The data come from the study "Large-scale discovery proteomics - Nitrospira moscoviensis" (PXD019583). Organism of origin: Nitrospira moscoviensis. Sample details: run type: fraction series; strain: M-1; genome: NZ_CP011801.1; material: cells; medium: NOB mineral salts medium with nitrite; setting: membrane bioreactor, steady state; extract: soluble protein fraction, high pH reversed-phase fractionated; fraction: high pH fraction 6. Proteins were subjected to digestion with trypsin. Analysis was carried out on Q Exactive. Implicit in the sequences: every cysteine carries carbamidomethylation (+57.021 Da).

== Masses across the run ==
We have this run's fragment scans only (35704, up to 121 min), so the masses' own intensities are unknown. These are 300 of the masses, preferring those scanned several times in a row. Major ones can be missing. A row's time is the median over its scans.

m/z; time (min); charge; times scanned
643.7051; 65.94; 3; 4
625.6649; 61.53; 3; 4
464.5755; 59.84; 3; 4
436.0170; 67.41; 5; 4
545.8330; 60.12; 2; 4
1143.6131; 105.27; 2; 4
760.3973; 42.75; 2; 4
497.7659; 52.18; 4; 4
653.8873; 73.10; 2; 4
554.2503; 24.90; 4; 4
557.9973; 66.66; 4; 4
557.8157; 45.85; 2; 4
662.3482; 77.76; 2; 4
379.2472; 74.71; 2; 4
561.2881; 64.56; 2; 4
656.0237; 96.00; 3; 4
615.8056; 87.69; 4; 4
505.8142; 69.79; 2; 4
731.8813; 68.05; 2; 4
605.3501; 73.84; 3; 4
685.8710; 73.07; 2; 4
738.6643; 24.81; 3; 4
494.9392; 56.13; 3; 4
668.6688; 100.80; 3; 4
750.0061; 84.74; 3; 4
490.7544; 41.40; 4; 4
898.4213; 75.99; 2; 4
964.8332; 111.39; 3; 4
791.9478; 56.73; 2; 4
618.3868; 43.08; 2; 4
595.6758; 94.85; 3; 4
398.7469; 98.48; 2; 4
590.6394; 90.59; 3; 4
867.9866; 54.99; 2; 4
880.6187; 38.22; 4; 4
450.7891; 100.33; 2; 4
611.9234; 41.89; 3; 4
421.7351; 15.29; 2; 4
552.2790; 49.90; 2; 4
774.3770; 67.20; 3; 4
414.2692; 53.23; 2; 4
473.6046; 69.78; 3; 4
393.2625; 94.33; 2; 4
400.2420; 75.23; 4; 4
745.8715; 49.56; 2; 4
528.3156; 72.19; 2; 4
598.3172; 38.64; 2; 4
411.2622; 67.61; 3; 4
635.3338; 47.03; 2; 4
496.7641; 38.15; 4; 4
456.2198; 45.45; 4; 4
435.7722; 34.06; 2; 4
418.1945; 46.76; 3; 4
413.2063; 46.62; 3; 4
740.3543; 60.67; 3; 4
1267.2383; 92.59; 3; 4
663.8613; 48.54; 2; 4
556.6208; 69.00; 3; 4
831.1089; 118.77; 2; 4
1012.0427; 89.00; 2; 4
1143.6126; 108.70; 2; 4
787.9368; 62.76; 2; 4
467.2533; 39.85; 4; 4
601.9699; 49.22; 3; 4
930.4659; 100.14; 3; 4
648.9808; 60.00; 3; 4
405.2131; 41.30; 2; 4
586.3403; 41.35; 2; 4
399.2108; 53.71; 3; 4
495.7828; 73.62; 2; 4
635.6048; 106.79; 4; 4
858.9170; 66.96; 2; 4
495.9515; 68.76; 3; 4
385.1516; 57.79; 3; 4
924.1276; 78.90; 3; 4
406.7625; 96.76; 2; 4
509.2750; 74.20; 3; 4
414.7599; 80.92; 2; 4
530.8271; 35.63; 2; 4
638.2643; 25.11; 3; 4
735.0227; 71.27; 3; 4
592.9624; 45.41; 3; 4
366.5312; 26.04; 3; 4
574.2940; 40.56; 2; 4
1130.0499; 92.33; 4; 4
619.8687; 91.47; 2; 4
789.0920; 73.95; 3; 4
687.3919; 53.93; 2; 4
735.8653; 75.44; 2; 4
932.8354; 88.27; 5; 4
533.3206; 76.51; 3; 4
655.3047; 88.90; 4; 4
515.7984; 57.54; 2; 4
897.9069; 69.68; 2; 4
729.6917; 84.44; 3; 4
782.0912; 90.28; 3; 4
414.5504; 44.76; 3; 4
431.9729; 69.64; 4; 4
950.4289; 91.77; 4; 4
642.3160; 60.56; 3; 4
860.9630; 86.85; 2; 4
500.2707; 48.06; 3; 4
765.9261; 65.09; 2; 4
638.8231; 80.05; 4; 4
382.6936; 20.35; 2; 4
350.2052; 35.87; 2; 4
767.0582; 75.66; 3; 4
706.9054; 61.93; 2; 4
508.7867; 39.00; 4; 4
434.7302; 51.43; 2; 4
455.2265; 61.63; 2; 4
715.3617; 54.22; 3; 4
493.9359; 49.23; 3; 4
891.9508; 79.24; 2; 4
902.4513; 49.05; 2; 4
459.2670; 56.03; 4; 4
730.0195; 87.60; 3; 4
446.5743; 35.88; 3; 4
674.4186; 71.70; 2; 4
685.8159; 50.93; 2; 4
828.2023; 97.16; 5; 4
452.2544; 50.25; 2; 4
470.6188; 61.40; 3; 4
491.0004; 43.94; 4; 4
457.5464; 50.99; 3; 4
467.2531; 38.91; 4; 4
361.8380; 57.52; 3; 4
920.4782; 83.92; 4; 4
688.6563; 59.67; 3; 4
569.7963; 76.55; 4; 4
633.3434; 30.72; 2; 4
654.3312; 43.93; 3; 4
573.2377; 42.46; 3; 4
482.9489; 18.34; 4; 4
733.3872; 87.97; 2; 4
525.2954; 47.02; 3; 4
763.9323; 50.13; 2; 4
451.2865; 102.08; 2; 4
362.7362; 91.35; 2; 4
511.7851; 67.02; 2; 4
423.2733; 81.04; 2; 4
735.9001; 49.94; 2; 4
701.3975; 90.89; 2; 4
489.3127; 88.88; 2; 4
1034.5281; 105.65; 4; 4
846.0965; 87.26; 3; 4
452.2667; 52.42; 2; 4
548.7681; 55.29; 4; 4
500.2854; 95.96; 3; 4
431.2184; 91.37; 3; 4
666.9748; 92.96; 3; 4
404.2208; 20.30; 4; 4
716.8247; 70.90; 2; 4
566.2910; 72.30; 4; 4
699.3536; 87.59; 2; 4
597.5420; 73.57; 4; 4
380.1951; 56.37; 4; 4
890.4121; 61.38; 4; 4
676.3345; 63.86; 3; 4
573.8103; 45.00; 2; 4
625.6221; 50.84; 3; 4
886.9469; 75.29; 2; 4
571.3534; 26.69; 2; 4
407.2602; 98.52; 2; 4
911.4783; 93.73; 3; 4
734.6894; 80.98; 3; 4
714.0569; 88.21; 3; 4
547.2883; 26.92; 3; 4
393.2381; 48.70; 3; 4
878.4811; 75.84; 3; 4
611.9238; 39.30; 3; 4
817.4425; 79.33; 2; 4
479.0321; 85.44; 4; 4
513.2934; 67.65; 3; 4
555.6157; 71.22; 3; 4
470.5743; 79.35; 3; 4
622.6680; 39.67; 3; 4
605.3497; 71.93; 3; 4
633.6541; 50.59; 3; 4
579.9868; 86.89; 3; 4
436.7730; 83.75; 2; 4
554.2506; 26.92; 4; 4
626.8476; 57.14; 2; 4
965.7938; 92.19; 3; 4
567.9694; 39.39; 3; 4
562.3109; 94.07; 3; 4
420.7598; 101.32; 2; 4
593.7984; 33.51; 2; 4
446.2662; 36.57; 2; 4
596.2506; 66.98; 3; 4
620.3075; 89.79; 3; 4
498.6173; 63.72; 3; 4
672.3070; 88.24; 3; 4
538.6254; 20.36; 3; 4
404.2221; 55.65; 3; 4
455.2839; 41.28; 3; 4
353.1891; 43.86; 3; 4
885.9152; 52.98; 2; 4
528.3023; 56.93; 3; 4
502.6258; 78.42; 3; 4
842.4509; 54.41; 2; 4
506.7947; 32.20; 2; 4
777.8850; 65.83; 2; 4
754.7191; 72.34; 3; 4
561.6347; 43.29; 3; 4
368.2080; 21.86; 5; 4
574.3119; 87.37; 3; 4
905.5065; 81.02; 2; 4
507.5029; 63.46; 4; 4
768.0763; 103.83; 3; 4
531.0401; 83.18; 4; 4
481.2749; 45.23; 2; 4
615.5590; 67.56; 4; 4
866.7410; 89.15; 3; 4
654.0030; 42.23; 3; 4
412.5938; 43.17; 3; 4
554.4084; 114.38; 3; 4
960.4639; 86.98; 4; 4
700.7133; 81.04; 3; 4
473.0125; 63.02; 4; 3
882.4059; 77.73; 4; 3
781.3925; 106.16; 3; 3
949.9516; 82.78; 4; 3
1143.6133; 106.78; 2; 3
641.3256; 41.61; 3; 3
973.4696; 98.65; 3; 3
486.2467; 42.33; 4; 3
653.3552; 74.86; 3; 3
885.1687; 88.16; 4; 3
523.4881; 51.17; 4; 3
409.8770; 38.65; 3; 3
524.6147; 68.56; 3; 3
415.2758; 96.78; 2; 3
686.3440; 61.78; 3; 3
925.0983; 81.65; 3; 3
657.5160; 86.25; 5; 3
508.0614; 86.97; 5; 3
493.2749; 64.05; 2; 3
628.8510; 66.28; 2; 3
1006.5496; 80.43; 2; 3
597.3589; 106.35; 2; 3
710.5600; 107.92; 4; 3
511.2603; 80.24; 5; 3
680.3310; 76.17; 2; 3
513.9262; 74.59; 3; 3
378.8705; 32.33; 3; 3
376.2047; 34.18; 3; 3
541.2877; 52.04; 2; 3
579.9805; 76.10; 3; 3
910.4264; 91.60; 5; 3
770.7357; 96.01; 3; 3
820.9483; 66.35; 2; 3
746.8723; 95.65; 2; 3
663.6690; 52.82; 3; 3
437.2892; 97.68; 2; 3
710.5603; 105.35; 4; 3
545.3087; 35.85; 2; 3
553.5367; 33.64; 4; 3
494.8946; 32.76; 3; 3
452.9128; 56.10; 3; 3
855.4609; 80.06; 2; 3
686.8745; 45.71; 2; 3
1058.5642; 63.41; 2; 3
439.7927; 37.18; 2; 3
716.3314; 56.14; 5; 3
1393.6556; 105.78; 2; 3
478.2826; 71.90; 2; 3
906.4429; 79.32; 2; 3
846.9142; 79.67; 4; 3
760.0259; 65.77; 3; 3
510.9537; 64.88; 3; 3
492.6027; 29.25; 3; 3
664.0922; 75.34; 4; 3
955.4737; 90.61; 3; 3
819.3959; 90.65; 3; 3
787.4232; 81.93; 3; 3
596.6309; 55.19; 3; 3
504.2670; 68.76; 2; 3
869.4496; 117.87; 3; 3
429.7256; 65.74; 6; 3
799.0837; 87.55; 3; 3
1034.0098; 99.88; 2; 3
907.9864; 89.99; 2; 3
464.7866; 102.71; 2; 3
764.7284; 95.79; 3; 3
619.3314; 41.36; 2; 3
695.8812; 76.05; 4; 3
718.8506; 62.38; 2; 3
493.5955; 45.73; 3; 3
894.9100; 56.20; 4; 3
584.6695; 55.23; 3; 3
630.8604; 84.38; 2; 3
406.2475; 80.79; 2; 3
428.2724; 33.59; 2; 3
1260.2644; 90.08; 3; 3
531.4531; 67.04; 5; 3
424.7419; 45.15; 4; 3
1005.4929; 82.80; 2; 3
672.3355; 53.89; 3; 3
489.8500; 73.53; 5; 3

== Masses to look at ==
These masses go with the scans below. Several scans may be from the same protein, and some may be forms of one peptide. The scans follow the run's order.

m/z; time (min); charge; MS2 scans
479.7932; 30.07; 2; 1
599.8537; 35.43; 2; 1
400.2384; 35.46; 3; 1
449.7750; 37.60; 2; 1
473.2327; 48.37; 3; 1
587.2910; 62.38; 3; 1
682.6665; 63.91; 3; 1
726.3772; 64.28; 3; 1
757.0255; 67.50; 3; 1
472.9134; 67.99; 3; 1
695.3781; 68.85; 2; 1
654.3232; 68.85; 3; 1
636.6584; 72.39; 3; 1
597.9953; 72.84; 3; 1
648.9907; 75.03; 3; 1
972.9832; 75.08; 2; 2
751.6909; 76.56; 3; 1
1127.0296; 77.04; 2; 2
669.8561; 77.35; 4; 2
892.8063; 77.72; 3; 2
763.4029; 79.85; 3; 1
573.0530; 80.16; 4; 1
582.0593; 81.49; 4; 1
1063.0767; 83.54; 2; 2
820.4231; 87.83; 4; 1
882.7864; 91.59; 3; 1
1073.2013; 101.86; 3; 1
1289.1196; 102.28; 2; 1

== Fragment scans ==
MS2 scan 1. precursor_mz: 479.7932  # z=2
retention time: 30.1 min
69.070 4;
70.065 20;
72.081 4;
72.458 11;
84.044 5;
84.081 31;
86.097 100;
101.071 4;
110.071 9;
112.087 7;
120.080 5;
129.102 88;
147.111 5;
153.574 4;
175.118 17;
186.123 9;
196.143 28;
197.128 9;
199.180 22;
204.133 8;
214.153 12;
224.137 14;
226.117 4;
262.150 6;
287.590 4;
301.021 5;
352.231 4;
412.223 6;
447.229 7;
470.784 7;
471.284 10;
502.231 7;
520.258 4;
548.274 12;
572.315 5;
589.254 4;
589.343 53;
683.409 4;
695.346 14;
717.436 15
Possible identities:
  QLKPFGIR - 90%
Fragment matches:
- 86.10: imm(L/I)
- 589.34: y5
- 84.08: imm(K-NH3)
- 70.07: imm(P)
- 175.12: y1
- 717.44: y6
- 224.14: b2-H2O
- 214.15: a2
- 471.28: parent-NH3++
- 112.09: imm(R-NH3)
- 470.78: parent-H2O++
- 84.04: imm(Q-NH3)
- 120.08: imm(F)
- 572.32: y5-NH3
- 352.23: b3-H2O
- 101.07: a1

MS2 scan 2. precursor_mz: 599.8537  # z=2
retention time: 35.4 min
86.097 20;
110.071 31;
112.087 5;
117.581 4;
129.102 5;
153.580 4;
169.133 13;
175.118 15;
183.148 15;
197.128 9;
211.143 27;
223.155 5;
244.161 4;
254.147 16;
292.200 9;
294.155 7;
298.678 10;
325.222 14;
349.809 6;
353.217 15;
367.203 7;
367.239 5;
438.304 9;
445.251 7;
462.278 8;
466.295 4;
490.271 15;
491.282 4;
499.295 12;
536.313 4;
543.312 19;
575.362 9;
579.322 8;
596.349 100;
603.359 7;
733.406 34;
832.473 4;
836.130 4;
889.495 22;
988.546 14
Possible identities:
  LPVGVHPPLNR - 99%
Fragment matches:
- 596.35: y5
- 733.41: y6
- 110.07: imm(H)
- 211.14: b2
- 889.50: y8
- 86.10: imm(L/I)
- 543.31: y10++
- 254.15: int(PVG)
- 183.15: a2
- 353.22: int(PVGV)
- 490.27: int(PVGVH)
- 175.12: y1
- 169.13: int(PV-CO)
- 499.30: y4
- 298.68: y5++
- 197.13: int(PV)
- 438.30: a5
- 292.20: b3-H2O
- 575.36: a6
- 579.32: y5-NH3
- 445.25: y8++
- 294.16: int(GVH)
- 603.36: b6
- 367.20: y6++
- 112.09: imm(R-NH3)
- 466.30: b5
- 832.47: y7

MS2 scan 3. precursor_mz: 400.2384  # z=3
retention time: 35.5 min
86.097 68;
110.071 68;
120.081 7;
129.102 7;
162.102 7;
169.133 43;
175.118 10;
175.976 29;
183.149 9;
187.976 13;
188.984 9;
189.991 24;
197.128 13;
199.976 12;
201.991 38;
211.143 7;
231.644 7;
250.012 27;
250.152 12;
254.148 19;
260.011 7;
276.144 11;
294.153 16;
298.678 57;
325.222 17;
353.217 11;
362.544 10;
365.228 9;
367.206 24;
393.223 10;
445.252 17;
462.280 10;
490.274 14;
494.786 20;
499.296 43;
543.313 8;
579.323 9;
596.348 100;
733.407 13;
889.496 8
Same neutral mass as scan 2, at another charge and at about the same time. Shared peaks include scan 2's y4, y5, y5++, y6, y6++, y8, y8++ and y10++.
Possible identities:
  LPVGVHPPLNR - 99%
Fragment matches:
- 596.35: y5
- 110.07: imm(H)
- 86.10: imm(L/I)
- 298.68: y5++
- 169.13: int(PV-CO)
- 499.30: y4
- 367.21: y6++
- 494.79: y9++
- 254.15: int(PVG)
- 445.25: y8++
- 294.15: int(GVH)
- 490.27: int(PVGVH)
- 733.41: y6
- 197.13: int(PV)
- 250.15: y4++
- 353.22: int(PVGV)
- 362.54: y10+++
- 393.22: int(VGVH)
- 175.12: y1
- 183.15: a2
- 579.32: y5-NH3
- 889.50: y8
- 543.31: y10++
- 211.14: b2

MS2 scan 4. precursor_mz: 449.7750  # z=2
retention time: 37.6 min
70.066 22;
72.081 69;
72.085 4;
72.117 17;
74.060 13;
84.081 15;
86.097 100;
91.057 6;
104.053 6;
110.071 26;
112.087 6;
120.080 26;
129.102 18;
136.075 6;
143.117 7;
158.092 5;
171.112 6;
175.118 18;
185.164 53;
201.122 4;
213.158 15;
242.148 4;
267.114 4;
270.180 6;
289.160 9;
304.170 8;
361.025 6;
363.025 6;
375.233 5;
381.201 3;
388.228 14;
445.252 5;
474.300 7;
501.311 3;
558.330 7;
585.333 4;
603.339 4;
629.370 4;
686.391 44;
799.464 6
Possible identities:
  VLGALNVGR - 99%
Fragment matches:
- 86.10: imm(L/I)
- 72.08: imm(V)
- 185.16: a2
- 686.39: y7
- 175.12: y1
- 213.16: b2
- 143.12: int(LG-CO)
- 558.33: y5
- 112.09: imm(R-NH3)
- 171.11: int(LG)
- 270.18: b3
- 799.46: y8
- 158.09: y1-NH3
- 445.25: y4
- 242.15: int(LGA)
- 629.37: y6

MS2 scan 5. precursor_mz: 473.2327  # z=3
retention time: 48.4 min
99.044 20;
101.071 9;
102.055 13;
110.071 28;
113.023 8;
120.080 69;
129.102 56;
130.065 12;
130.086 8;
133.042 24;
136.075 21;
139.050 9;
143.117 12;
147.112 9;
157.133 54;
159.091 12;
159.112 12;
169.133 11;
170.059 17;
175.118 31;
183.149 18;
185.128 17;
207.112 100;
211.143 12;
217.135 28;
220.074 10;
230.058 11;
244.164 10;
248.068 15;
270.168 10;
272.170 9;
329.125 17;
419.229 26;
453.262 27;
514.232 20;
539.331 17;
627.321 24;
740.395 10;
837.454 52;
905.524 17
Possible identities:
  SFCSVPLLSHDR - 90%
Fragment matches:
- 207.11: a2
- 120.08: imm(F)
- 837.45: y7
- 175.12: y1
- 110.07: imm(H)
- 419.23: y7++
- 627.32: y5
- 133.04: imm(C(cam))
- 514.23: y4
- 183.15: int(PL-CO)
- 248.07: int(CS)
- 211.14: int(PL)
- 230.06: int(CS-H2O)
- 740.40: y6
- 220.07: int(CS-CO)

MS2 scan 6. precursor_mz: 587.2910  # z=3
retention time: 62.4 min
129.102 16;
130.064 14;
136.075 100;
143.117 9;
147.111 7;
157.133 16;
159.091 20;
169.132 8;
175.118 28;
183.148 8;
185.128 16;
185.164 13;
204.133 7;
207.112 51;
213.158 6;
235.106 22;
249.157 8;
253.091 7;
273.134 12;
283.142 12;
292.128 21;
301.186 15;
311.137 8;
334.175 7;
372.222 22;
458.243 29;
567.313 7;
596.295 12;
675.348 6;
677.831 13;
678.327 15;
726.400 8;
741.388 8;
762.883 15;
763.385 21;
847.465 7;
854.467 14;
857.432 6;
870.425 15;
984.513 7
Possible identities:
  IAMQSDLM(+15.99)GAHMLGIR - 60%
  IAM(+15.99)QSDLMGAHMLGIR - 30%
Fragment matches (top candidate):
- 175.12: y1
- 185.13: b2
- 157.13: a2
- 854.47: y8
- 726.40: y6

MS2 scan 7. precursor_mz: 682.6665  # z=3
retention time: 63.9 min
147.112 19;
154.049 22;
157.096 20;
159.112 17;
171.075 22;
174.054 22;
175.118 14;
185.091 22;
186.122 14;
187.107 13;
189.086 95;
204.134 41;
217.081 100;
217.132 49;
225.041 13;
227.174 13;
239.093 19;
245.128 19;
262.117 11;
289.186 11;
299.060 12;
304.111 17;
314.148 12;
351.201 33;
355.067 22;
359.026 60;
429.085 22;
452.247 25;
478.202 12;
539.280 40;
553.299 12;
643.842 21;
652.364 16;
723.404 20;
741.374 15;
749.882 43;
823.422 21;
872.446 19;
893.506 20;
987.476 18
Possible identities:
  SESPFPDHQQGLAISTFGK - 99%
Fragment matches:
- 217.08: b2
- 189.09: a2
- 217.13: int(PF-CO)
- 749.88: y14++
- 204.13: y2
- 539.28: y5
- 351.20: y3
- 452.25: y4
- 185.09: int(SP)
- 643.84: y12++
- 823.42: y15++
- 893.51: y9
- 157.10: int(SP-CO)
- 723.40: y7
- 147.11: y1
- 245.13: int(PF)
- 304.11: b3
- 652.36: y6
- 741.37: y14-NH3++
- 186.12: y2-H2O
- 187.11: y2-NH3
- 478.20: int(PDHQ)

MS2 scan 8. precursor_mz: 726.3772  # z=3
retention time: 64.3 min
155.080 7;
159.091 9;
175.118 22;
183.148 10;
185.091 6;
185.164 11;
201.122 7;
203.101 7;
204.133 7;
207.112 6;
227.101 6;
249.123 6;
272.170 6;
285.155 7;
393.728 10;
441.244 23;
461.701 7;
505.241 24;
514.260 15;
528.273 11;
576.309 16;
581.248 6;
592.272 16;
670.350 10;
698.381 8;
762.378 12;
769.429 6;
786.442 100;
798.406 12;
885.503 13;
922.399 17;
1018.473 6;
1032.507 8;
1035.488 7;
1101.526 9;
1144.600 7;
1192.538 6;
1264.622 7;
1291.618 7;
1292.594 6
Possible identities:
  LREN(+0.98)GVQSFCVVPLTTAQR picked at isotope +1 - 90%
Fragment matches:
- 786.44: y7
- 175.12: y1
- 576.31: y5
- 514.26: b4
- 798.41: b7
- 670.35: b6
- 393.73: y7++
- 1032.51: b9
- 203.10: int(TT)
- 285.16: int(GVQ)
- 1144.60: y10
- 1291.62: b11
- 249.12: b4-NH3++
- 185.09: int(TT-H2O)
- 1192.54: b10

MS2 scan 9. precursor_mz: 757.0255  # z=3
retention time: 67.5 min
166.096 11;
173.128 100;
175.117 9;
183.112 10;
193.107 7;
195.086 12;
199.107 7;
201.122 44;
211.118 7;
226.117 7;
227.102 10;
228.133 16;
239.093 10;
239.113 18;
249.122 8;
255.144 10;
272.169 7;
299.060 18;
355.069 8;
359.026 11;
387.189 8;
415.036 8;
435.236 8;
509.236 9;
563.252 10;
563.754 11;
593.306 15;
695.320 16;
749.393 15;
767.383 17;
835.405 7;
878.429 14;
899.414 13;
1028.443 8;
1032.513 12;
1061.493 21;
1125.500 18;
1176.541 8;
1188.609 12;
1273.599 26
Possible identities:
  GAVFTFAADHGVAM(+15.99)EGVSAYPR - 90%
Fragment matches:
- 228.13: b3
- 695.32: y13++
- 749.39: y7
- 593.31: y5
- 878.43: y8
- 255.14: y2-NH3
- 175.12: y1
- 509.24: b10++
- 435.24: y3
- 272.17: y2

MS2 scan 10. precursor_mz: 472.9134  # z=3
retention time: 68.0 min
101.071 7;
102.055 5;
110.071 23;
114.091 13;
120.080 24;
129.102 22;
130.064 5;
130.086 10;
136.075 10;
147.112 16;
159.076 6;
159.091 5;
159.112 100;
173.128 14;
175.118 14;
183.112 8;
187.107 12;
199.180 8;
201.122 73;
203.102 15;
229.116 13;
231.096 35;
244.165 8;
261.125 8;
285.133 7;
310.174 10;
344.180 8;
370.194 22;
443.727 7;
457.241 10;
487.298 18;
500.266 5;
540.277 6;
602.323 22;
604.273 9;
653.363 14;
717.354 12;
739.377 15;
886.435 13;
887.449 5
Possible identities:
  SVTELFHDLAQR picked at isotope +1 - 99%
Fragment matches:
- 159.11: a2
- 201.12: int(VT)
- 231.10: int(TE)
- 120.08: imm(F)
- 110.07: imm(H)
- 370.19: y6++
- 602.32: y5
- 487.30: y4
- 203.10: int(TE-CO)
- 739.38: y6
- 175.12: y1
- 173.13: int(VT-CO)
- 229.12: int(DL)
- 187.11: b2
- 344.18: int(TEL)
- 183.11: int(VT-H2O)
- 101.07: imm(Q)
- 285.13: int(FH)
- 443.73: y7++
- 500.27: y8++
- 102.06: imm(E)

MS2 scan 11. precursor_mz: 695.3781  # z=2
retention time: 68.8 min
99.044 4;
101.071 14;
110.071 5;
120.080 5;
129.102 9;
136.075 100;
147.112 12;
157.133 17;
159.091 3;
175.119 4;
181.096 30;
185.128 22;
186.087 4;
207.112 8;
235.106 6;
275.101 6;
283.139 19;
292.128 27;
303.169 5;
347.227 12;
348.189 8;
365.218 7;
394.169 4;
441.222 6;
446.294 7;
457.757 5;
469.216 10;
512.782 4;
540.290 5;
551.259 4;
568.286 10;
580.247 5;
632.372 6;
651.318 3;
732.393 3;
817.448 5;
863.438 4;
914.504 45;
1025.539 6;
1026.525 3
Possible identities:
  LAYQPGQWVSLK - 99%
Fragment matches:
- 136.08: imm(Y)
- 914.50: y8
- 292.13: int(YQ)
- 185.13: b2
- 283.14: int(QPG)
- 157.13: a2
- 101.07: imm(Q)
- 347.23: y3
- 147.11: y1
- 469.22: int(PGQW)
- 568.29: int(PGQWV)
- 129.10: y1-H2O
- 348.19: b3
- 207.11: int(AY-CO)
- 446.29: y4
- 1025.54: y9-NH3
- 632.37: y5
- 235.11: int(AY)
- 457.76: y8++
- 817.45: y7
- 512.78: y9-H2O++
- 186.09: int(GQ)
- 159.09: imm(W)

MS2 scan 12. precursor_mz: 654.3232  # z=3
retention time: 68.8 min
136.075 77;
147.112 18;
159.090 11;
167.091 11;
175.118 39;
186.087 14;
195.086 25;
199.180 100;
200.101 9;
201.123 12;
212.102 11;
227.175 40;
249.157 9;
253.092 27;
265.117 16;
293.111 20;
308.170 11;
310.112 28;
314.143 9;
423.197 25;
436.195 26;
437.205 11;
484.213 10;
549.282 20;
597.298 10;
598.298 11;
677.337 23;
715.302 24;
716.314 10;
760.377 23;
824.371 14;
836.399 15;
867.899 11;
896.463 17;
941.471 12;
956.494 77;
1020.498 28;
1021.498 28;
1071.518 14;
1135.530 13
Possible identities:
  LLYELGHDPVM(+15.99)QLTCR - 99%
Fragment matches:
- 199.18: a2
- 136.08: imm(Y)
- 956.49: y8-CH4SO
- 227.18: b2
- 175.12: y1
- 1021.50: y8 isotope
- 310.11: int(GHD)
- 1020.50: y8
- 253.09: int(HD)
- 436.20: y3
- 195.09: int(GH)
- 423.20: int(LGHD)
- 760.38: y6-CH4SO
- 677.34: y5
- 293.11: int(YE)
- 549.28: y4
- 265.12: int(YE-CO)
- 824.37: y6
- 1071.52: y9-CH4SO
- 1135.53: y9
- 941.47: b8
- 167.09: int(GH-CO)
- 867.90: y14++
- 308.17: int(LGH)

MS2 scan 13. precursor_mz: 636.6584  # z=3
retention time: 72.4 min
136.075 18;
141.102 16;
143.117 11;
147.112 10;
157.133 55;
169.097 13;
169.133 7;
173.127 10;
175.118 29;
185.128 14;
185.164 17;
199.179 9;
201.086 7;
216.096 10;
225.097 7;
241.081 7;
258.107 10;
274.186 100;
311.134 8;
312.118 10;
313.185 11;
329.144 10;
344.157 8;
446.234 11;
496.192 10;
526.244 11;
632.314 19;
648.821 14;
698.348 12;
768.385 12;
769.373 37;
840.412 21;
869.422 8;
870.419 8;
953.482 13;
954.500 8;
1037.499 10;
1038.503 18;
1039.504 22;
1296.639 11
Possible identities:
  AIQEAVSQQLAHWGDVR - 99%
Fragment matches:
- 274.19: y2
- 157.13: a2
- 769.37: y6
- 175.12: y1
- 840.41: y7
- 632.31: y5
- 185.13: b2
- 648.82: y11++
- 953.48: y8
- 698.35: y12++
- 313.19: b3
- 1296.64: y11
- 446.23: y4
- 329.14: int(QEA)
- 496.19: int(HWGD)
- 216.10: int(SQ)
- 258.11: int(QE)
- 311.13: int(QEA-H2O)
- 344.16: int(SQQ)
- 201.09: int(EA)

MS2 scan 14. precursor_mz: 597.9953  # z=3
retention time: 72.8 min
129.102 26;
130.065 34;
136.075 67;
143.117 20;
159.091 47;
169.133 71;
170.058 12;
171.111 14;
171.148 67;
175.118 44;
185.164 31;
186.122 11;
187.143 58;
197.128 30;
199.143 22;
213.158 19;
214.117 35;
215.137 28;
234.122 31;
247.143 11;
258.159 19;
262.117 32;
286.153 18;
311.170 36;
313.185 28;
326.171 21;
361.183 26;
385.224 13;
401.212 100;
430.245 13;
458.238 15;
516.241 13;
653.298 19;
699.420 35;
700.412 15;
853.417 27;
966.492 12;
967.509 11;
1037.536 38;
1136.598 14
Possible identities:
  VVPVNFVALSLHDPER - 99%
Fragment matches:
- 401.21: y3
- 171.15: a2
- 175.12: y1
- 1037.54: y9
- 311.17: int(PVN)
- 853.42: y7
- 361.18: int(VNF)
- 199.14: b2
- 653.30: y5
- 286.15: y2-H2O
- 458.24: int(PVNF)
- 1136.60: y10
- 516.24: y4
- 966.49: y8

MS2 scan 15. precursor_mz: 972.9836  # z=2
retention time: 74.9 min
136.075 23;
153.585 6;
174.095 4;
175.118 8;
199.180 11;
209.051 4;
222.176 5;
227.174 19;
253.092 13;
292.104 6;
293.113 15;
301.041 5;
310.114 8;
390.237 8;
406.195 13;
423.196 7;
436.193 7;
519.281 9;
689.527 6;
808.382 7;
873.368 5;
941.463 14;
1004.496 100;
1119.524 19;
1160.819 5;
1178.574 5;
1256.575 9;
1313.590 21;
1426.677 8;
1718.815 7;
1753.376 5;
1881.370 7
Against scan 12, the neutral mass is about 16.00 Da lighter. The peaks in common include that scan's b2, b8, y1 and y3. Shifted by that mass: that scan's y6 to 808.38, y8 to 1004.50, y9 to 1119.52.
Possible identities:
  LLYELGHDPVMQLTCR - 99%
Fragment matches:
- 1004.50: y8
- 136.08: imm(Y)
- 1313.59: y11
- 1119.52: y9
- 227.17: b2
- 293.11: int(YE)
- 941.46: b8
- 406.20: int(LYE)
- 253.09: int(HD)
- 199.18: a2
- 1256.58: y10
- 519.28: b4
- 390.24: b3
- 175.12: y1
- 1426.68: y12
- 310.11: int(GHD)
- 423.20: int(LGHD)
- 436.19: y3
- 808.38: y6
- 1718.82: y14

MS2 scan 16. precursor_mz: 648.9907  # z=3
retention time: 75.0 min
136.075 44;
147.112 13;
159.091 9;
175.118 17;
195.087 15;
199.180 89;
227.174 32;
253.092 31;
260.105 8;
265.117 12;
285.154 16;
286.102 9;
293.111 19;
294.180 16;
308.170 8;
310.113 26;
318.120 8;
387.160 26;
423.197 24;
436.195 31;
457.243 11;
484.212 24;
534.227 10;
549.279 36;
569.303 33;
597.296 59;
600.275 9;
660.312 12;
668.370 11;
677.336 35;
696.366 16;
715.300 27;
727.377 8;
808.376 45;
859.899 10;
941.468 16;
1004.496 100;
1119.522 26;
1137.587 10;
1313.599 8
Same neutral mass as scan 15, in a different charge state and at about the same time. Shared peaks include that scan's b2, b8, y1, y3, y6, y8, y9 and y11.
Possible identities:
  LLYELGHDPVMQLTCR - 99%
Fragment matches:
- 1004.50: y8
- 199.18: a2
- 808.38: y6
- 136.08: imm(Y)
- 549.28: y4
- 677.34: y5
- 569.30: b10++
- 227.17: b2
- 436.20: y3
- 253.09: int(HD)
- 1119.52: y9
- 310.11: int(GHD)
- 423.20: int(LGHD)
- 293.11: int(YE)
- 175.12: y1
- 941.47: b8
- 195.09: int(GH)
- 265.12: int(YE-CO)
- 660.31: y5-NH3
- 859.90: y14++
- 1137.59: b10
- 308.17: int(LGH)
- 1313.60: y11
- 318.12: y2-NH3
- 260.11: int(MQ)

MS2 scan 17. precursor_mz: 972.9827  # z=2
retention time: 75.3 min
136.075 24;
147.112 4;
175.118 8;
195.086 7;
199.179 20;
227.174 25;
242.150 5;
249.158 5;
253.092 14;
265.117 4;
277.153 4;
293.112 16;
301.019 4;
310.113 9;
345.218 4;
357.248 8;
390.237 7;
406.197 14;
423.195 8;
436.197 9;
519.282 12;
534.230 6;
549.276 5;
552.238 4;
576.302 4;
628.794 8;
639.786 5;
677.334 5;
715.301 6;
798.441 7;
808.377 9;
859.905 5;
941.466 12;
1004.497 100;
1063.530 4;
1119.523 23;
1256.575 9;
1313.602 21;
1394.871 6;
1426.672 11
The same neutral mass as scan 16, in a different charge state and at about the same time. Shared peaks include scan 16's y3, y4, y5, y6, y8, y9, y11 and y14++.
Possible identities:
  LLYELGHDPVMQLTCR - 99%
Fragment matches:
- 1004.50: y8
- 227.17: b2
- 136.08: imm(Y)
- 1119.52: y9
- 1313.60: y11
- 199.18: a2
- 293.11: int(YE)
- 253.09: int(HD)
- 406.20: int(LYE)
- 519.28: b4
- 941.47: b8
- 1426.67: y12
- 310.11: int(GHD)
- 1256.58: y10
- 808.38: y6
- 436.20: y3
- 175.12: y1
- 628.79: y10++
- 423.20: int(LGHD)
- 195.09: int(GH)
- 390.24: b3
- 677.33: y5
- 549.28: y4
- 249.16: int(LY-CO)
- 242.15: int(QL)
- 859.91: y14++
- 265.12: int(YE-CO)
- 277.15: int(LY)

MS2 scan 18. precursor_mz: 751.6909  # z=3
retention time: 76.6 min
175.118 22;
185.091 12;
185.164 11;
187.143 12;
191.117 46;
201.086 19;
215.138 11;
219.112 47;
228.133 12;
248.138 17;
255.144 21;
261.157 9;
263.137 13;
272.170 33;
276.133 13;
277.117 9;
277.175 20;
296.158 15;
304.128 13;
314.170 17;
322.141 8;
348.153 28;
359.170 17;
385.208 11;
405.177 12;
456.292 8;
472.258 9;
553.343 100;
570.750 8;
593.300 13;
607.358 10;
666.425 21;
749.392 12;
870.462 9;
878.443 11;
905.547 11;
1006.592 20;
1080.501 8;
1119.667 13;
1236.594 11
Against scan 9, the neutral mass is about 16.00 Da lighter. Shared peaks include that scan's b3, y1, y2, y5 and y7.
Possible identities:
  GAVFTFAADHGVAMEGVSAYPR - 90%
Fragment matches:
- 272.17: y2
- 175.12: y1
- 255.14: y2-NH3
- 359.17: int(GVAM)
- 593.30: y5
- 228.13: b3
- 405.18: int(FAAD)
- 749.39: y7
- 1236.59: y12
- 1080.50: y10

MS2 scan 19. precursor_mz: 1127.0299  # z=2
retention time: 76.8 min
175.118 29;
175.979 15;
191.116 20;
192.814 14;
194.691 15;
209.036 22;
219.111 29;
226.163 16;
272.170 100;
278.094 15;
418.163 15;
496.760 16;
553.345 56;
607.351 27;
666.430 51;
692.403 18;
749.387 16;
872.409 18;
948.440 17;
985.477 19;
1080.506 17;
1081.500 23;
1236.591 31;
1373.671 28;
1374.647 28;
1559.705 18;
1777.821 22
Same neutral mass as scan 18, in a different charge state and at about the same time. The peaks in common include that scan's y1, y2, y7, y10 and y12.
Possible identities:
  GAVFTFAADHGVAMEGVSAYPR - 90%
Fragment matches:
- 272.17: y2
- 1236.59: y12
- 175.12: y1
- 1373.67: y13
- 1777.82: y17
- 1559.71: y15
- 1080.51: y10
- 749.39: y7

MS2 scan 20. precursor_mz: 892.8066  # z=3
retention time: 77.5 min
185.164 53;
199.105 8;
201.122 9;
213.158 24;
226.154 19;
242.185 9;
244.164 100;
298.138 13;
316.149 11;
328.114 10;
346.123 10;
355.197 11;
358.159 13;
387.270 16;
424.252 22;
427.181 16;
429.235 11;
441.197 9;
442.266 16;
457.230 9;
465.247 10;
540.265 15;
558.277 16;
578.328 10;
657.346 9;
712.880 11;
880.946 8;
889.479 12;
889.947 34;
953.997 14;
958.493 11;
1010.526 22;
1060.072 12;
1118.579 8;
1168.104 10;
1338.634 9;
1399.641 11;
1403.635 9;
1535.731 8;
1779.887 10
Possible identities:
  VLEDTVLKPEETRVETFTFPTPK - 90%
Fragment matches:
- 244.16: y2
- 185.16: a2
- 889.95: y15++
- 213.16: b2
- 1010.53: y17++
- 424.25: y4-H2O
- 226.15: y2-H2O
- 558.28: b5
- 442.27: y4
- 540.27: b5-H2O
- 954.00: y16++
- 358.16: int(LED)
- 298.14: int(DTV-H2O)
- 1060.07: y18++
- 355.20: int(KPE)
- 316.15: int(DTV)
- 429.24: a4
- 1168.10: y20++
- 328.11: int(EDT-H2O)
- 346.12: int(EDT)
- 457.23: b4
- 242.19: int(LK)
- 657.35: b6
- 201.12: int(TV)
- 880.95: y15-H2O++
- 199.11: int(PT)

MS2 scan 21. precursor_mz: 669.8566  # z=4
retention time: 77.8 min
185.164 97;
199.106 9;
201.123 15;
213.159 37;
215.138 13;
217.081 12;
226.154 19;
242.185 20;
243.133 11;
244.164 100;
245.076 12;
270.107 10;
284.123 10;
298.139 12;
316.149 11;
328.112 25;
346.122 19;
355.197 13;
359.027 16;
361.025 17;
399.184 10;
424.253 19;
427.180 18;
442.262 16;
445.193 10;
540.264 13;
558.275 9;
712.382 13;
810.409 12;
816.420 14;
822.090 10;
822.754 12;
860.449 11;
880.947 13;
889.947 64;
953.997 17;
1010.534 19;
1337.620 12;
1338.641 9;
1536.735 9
The same neutral mass as scan 20, in a different charge state and at about the same time. Recurring here: that scan's b2, b5, y2, y4, y15++, y16++ and y17++.
Possible identities:
  VLEDTVLKPEETRVETFTFPTPK - 90%
Fragment matches:
- 244.16: y2
- 185.16: a2
- 889.95: y15++
- 213.16: b2
- 328.11: int(EDT-H2O)
- 242.19: int(LK)
- 346.12: int(EDT)
- 1010.53: y17++
- 424.25: y4-H2O
- 226.15: y2-H2O
- 954.00: y16++
- 442.26: y4
- 201.12: int(TV)
- 880.95: y15-H2O++
- 712.38: y12++
- 540.26: b5-H2O
- 215.14: int(LE-CO)
- 355.20: int(KPE)
- 298.14: int(DTV-H2O)
- 217.08: int(DT)
- 245.08: int(ED)
- 243.13: int(LE)
- 316.15: int(DTV)
- 445.19: int(EDTV)
- 822.09: y21+++
- 199.11: int(PT)
- 558.28: b5

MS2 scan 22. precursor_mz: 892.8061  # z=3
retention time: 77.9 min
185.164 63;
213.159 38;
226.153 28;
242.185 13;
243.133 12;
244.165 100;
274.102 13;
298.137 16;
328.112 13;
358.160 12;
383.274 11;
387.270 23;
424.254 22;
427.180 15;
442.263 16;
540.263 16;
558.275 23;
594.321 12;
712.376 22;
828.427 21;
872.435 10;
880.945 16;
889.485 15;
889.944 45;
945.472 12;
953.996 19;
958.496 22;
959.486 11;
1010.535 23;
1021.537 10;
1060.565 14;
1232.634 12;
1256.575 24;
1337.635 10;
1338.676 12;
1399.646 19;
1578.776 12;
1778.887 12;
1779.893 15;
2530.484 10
The same neutral mass as scan 21, in a different charge state and at about the same time. The peaks in common include scan 21's b2, b5, y2, y4, y12++, y15++, y16++ and y17++.
Possible identities:
  VLEDTVLKPEETRVETFTFPTPK - 90%
Fragment matches:
- 244.17: y2
- 185.16: a2
- 889.94: y15++
- 213.16: b2
- 226.15: y2-H2O
- 558.28: b5
- 1010.54: y17++
- 424.25: y4-H2O
- 712.38: y12++
- 954.00: y16++
- 442.26: y4
- 880.95: y15-H2O++
- 540.26: b5-H2O
- 1779.89: y15 isotope
- 242.19: int(LK)
- 358.16: int(LED)
- 945.47: y16-NH3++
- 1778.89: y15
- 243.13: int(LE)
- 1232.63: y21++

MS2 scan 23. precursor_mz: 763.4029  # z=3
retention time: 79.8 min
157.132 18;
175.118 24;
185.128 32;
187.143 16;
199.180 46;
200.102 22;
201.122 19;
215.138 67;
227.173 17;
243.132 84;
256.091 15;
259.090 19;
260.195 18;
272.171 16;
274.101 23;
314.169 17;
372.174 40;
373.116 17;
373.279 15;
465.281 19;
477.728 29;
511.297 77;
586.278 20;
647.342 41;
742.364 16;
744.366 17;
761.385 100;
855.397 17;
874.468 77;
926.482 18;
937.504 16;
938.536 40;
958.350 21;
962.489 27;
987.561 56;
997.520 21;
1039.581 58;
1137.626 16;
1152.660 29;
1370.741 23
Possible identities:
  LEELAAQYSMITGELKPAAPR - 90%
Fragment matches:
- 243.13: b2
- 511.30: y5
- 215.14: a2
- 1039.58: y10
- 372.17: b3
- 938.54: y9
- 1152.66: y11
- 175.12: y1
- 1370.74: y13
- 314.17: int(ELA)
- 272.17: y2

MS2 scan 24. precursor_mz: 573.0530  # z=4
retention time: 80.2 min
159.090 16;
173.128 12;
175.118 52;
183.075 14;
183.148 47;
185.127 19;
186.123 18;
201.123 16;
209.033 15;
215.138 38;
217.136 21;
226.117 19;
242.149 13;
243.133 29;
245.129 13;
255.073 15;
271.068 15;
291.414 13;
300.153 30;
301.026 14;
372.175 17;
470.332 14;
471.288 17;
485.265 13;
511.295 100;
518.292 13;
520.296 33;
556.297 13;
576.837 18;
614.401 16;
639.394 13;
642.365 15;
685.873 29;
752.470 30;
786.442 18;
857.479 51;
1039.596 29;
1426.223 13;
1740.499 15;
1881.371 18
Possible identities:
  LEELAAQYSMITGELKPAAPR picked at isotope +1 - 99%
Fragment matches:
- 511.30: y5
- 175.12: y1
- 215.14: a2
- 520.30: y10++
- 300.15: int(GEL)
- 752.47: y7
- 1039.60: y10
- 243.13: b2
- 685.87: y13++
- 217.14: int(MI-CO)
- 185.13: int(LA)
- 576.84: y11++
- 372.18: b3
- 642.37: y12++
- 245.13: int(MI)
- 556.30: b5
- 639.39: y6
- 485.27: b4

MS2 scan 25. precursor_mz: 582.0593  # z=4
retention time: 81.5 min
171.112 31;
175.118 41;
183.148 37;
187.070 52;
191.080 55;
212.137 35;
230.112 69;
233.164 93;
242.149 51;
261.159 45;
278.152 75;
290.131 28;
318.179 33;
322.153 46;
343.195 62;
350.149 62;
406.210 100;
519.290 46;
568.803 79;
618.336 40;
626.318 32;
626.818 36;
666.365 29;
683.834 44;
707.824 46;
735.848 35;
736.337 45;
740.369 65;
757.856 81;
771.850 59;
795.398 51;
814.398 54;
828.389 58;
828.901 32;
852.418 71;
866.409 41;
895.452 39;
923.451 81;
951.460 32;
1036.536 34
Possible identities:
  LHNALSPLLDDGYLEETLRR - 90%
Fragment matches:
- 568.80: y9++
- 740.37: y12++
- 683.83: y11++
- 175.12: y1
- 618.34: b6-H2O
- 626.82: y10++ isotope
- 626.32: y10++

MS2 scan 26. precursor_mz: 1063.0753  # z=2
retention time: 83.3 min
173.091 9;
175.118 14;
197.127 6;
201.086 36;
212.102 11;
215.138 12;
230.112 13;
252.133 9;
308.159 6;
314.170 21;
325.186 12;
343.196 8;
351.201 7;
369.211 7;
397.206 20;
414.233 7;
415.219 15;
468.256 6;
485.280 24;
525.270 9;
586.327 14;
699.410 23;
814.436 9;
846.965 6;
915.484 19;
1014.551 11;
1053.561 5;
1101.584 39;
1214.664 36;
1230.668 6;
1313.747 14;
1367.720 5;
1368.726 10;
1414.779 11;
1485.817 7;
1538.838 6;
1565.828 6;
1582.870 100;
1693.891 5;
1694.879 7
Possible identities:
  AELTQPATVLSVTDLTPNVR - 99%
Fragment matches:
- 1582.87: y15
- 1101.58: y10
- 201.09: b2
- 1214.66: y11
- 485.28: y4
- 699.41: y6
- 314.17: b3
- 397.21: b4-H2O
- 915.48: y8
- 415.22: b4
- 586.33: y5
- 175.12: y1
- 230.11: int(TQ)
- 215.14: int(LT)
- 325.19: int(LTQ-H2O)
- 212.10: int(PN)
- 1014.55: y9
- 1414.78: y13
- 814.44: y7
- 173.09: a2
- 343.20: int(LTQ)
- 1485.82: y14
- 369.21: int(PATV)
- 468.26: y4-NH3
- 846.97: y16-H2O++
- 197.13: int(LT-H2O)
- 1693.89: y16-NH3

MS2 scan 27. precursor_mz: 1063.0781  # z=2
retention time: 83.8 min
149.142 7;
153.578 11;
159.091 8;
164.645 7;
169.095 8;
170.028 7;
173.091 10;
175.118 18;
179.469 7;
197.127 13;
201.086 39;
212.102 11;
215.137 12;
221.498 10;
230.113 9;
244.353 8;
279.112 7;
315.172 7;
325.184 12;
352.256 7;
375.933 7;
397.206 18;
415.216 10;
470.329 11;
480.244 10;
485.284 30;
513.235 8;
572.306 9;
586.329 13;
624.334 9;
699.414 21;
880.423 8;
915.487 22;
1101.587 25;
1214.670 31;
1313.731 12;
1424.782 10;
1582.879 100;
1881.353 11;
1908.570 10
The same precursor as scan 26 and at about the same time. The peaks in common include scan 26's y1, y4, y5, y6, y8, y10, y11 and y15.
Possible identities:
  AELTQPATVLSVTDLTPNVR - 99%
Fragment matches:
- 1582.88: y15
- 201.09: b2
- 1214.67: y11
- 485.28: y4
- 1101.59: y10
- 915.49: y8
- 699.41: y6
- 397.21: b4-H2O
- 175.12: y1
- 197.13: int(LT-H2O)
- 586.33: y5
- 215.14: int(LT)
- 1313.73: y12
- 212.10: int(PN)
- 173.09: a2
- 415.22: b4
- 230.11: int(TQ)
- 169.10: int(PA)

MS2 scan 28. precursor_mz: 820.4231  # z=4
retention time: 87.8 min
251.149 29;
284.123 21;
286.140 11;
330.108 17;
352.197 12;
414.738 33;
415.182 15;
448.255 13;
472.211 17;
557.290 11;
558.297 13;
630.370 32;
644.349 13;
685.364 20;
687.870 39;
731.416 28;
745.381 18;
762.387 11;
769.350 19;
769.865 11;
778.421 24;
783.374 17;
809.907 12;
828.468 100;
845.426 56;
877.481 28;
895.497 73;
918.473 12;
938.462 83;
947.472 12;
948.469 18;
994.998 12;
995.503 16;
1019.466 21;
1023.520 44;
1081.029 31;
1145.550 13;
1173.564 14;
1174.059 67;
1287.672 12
Possible identities:
  LHTLQANVPADLIGGHEEPLDETPTGLVWR - 90%
Fragment matches:
- 828.47: y7
- 414.74: y7++
- 630.37: y5
- 251.15: b2
- 877.48: b8
- 731.42: y6
- 778.42: b7
- 284.12: int(PAD)
- 352.20: b3

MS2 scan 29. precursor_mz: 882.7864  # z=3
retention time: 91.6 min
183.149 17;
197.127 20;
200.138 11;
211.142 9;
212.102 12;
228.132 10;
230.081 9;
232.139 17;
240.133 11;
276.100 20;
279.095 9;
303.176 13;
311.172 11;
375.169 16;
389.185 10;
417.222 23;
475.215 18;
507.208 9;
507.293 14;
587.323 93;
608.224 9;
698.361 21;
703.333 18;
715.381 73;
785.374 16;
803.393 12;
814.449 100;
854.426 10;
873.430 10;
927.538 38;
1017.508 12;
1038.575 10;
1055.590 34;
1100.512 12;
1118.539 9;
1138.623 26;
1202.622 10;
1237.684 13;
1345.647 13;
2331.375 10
Possible identities:
  EAKPVYDLDSVQVM(+15.99)QLVQGLNAGR - 99%
Fragment matches:
- 814.45: y8
- 587.32: y6
- 715.38: y7
- 927.54: y9
- 1055.59: y10
- 1138.62: y11-CH4SO
- 417.22: y4
- 698.36: y7-NH3
- 197.13: int(PV)
- 276.10: int(M(+15.99)Q)
- 475.22: int(PVYD)
- 232.14: y2
- 785.37: b7-H2O
- 375.17: int(QVM(+15.99))
- 507.29: b5-H2O
- 1345.65: b12
- 303.18: y3
- 1100.51: b10-H2O
- 803.39: b7
- 311.17: b3-H2O
- 200.14: int(AK)
- 389.19: int(M(+15.99)QL)
- 1202.62: y11
- 1038.58: y10-NH3
- 228.13: int(VQ)
- 1118.54: b10
- 279.10: int(YD)
- 507.21: int(YDLD)

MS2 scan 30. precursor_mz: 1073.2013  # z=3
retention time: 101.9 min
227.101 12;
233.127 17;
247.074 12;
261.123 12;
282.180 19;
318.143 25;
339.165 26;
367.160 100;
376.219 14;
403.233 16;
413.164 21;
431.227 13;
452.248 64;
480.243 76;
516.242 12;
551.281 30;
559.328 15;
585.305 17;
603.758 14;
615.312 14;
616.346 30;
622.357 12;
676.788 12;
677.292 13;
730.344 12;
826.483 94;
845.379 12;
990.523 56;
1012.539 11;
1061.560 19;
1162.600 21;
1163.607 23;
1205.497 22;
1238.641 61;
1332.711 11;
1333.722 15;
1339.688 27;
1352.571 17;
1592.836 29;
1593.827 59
Possible identities:
  DMAGNKLDGSTDFLIGAAVTPEADPLGPMLAK picked at isotope +2 - 90%
Fragment matches:
- 826.48: y8
- 1238.64: y12
- 616.35: y6
- 1339.69: y13
- 1205.50: b12
- 413.16: int(PEAD)
- 1352.57: b13
- 559.33: y5
- 677.29: b13++ isotope
- 845.38: b8
- 247.07: b2
- 676.79: b13++
- 1012.54: y10

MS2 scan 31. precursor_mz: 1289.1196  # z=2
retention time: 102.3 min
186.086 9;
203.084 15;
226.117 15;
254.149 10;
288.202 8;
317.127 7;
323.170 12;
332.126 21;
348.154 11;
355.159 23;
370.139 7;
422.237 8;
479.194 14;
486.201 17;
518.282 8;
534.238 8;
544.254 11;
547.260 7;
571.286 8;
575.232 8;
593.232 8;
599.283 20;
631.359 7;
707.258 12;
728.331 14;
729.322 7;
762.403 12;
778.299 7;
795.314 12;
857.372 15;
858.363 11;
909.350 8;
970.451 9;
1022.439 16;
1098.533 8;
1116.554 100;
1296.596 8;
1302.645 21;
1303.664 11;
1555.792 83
Possible identities:
  MAEFMNANIPGVSVPQEMIEELK - 99%
Fragment matches:
- 1116.55: y9
- 1555.79: y14
- 355.16: int(PQE)
- 1302.65: y11
- 332.13: b3
- 599.28: int(PQEMI)
- 486.20: int(PQEM)
- 1022.44: b9
- 226.12: int(PQ)
- 203.08: b2
- 479.19: b4
- 795.31: b7
- 762.40: y6
- 707.26: b6-NH3
- 348.15: int(AEF)
- 254.15: int(PGV)
- 186.09: int(NA)
- 1098.53: y9-H2O
- 909.35: b8
- 518.28: y4
- 631.36: y5
- 317.13: int(MNA)

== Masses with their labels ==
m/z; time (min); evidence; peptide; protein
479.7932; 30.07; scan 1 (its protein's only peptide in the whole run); QLKPFGIR; recR (rests on one peptide)
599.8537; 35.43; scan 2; LPVGVHPPLNR; Putative Ferredoxin reductase (A0A0K2GJ76)
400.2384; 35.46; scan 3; LPVGVHPPLNR; Putative Ferredoxin reductase (A0A0K2GJ76)
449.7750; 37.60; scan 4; VLGALNVGR; HyfR-type DNA-binding transcriptional activator (Modular protein) (A0A0K2G7B6)
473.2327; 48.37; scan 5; SFCSVPLLSHDR; HyfR-type DNA-binding transcriptional activator (Modular protein) (A0A0K2G7B6)
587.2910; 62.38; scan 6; IAMQSDLM(+15.99)GAHMLGIR (site uncertain); metF
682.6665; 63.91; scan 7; SESPFPDHQQGLAISTFGK; Uncharacterized protein (A0A0K2G7W3)
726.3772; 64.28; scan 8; LREN(+0.98)GVQSFCVVPLTTAQR picked at isotope +1; HyfR-type DNA-binding transcriptional activator (Modular protein) (A0A0K2G7B6)
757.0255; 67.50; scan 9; GAVFTFAADHGVAM(+15.99)EGVSAYPR; cobT
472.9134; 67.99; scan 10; SVTELFHDLAQR picked at isotope +1; HyfR-type DNA-binding transcriptional activator (Modular protein) (A0A0K2G7B6)
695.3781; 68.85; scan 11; LAYQPGQWVSLK; Putative Ferredoxin reductase (A0A0K2GJ76)
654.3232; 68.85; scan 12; LLYELGHDPVM(+15.99)QLTCR; metF
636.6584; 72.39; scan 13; AIQEAVSQQLAHWGDVR; Uncharacterized protein (A0A0K2G7W3)
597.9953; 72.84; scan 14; VVPVNFVALSLHDPER; HyfR-type DNA-binding transcriptional activator (Modular protein) (A0A0K2G7B6)
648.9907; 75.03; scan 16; LLYELGHDPVMQLTCR; metF
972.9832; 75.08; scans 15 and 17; LLYELGHDPVMQLTCR; metF
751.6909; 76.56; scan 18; GAVFTFAADHGVAMEGVSAYPR; cobT
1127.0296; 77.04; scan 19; GAVFTFAADHGVAMEGVSAYPR; cobT
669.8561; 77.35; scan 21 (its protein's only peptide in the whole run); VLEDTVLKPEETRVETFTFPTPK; Cytochrome c-552/4 domain-containing protein (A0A0K2GGD7) (rests on one peptide)
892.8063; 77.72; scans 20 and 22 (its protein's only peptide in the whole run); VLEDTVLKPEETRVETFTFPTPK; Cytochrome c-552/4 domain-containing protein (A0A0K2GGD7) (rests on one peptide)
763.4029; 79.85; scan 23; LEELAAQYSMITGELKPAAPR; cobT
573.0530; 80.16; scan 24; LEELAAQYSMITGELKPAAPR picked at isotope +1; cobT
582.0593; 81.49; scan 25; LHNALSPLLDDGYLEETLRR; Uncharacterized protein (A0A0K2G7W3)
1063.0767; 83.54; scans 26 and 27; AELTQPATVLSVTDLTPNVR; Putative Ferredoxin reductase (A0A0K2GJ76)
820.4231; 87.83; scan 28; LHTLQANVPADLIGGHEEPLDETPTGLVWR; HyfR-type DNA-binding transcriptional activator (Modular protein) (A0A0K2G7B6)
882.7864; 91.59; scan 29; EAKPVYDLDSVQVM(+15.99)QLVQGLNAGR; metF
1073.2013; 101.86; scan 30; DMAGNKLDGSTDFLIGAAVTPEADPLGPMLAK picked at isotope +2; metF
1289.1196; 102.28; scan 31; MAEFMNANIPGVSVPQEMIEELK; metF

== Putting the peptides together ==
- Scans 2, 3, 11, 26 and 27: 3 peptides of Putative Ferredoxin reductase (NITMOv2_4316, A0A0K2GJ76). These scans cover residues 2-21 and 32-54 of its 233 residues.
- Scans 4, 5, 8, 10, 14 and 28: 6 peptides of HyfR-type DNA-binding transcriptional activator (Modular protein) (NITMOv2_0435, A0A0K2G7B6). These scans cover residues 38-49, 53-68, 73-102, 295-313 and 482-502 of its 869 residues.
- Scans 6, 12, 15, 16, 17, 29, 30 and 31: 5 peptides of Methylenetetrahydrofolate reductase (metF, A0A0K2G846). These scans cover residues 69-84, 89-104, 121-176 and 225-247 of its 296 residues.
- Scans 7, 13 and 25: 3 peptides of Uncharacterized protein (NITMOv2_0503, A0A0K2G7W3). These scans cover residues 191-210, 273-291 and 346-362 of its 580 residues.
- Scans 9, 18, 19, 23 and 24: 2 peptides of Nicotinate-nucleotide--dimethylbenzimidazole phosphoribosyltransferase (cobT, A0A0K2GCC8). These scans cover residues 39-81 of its 352 residues.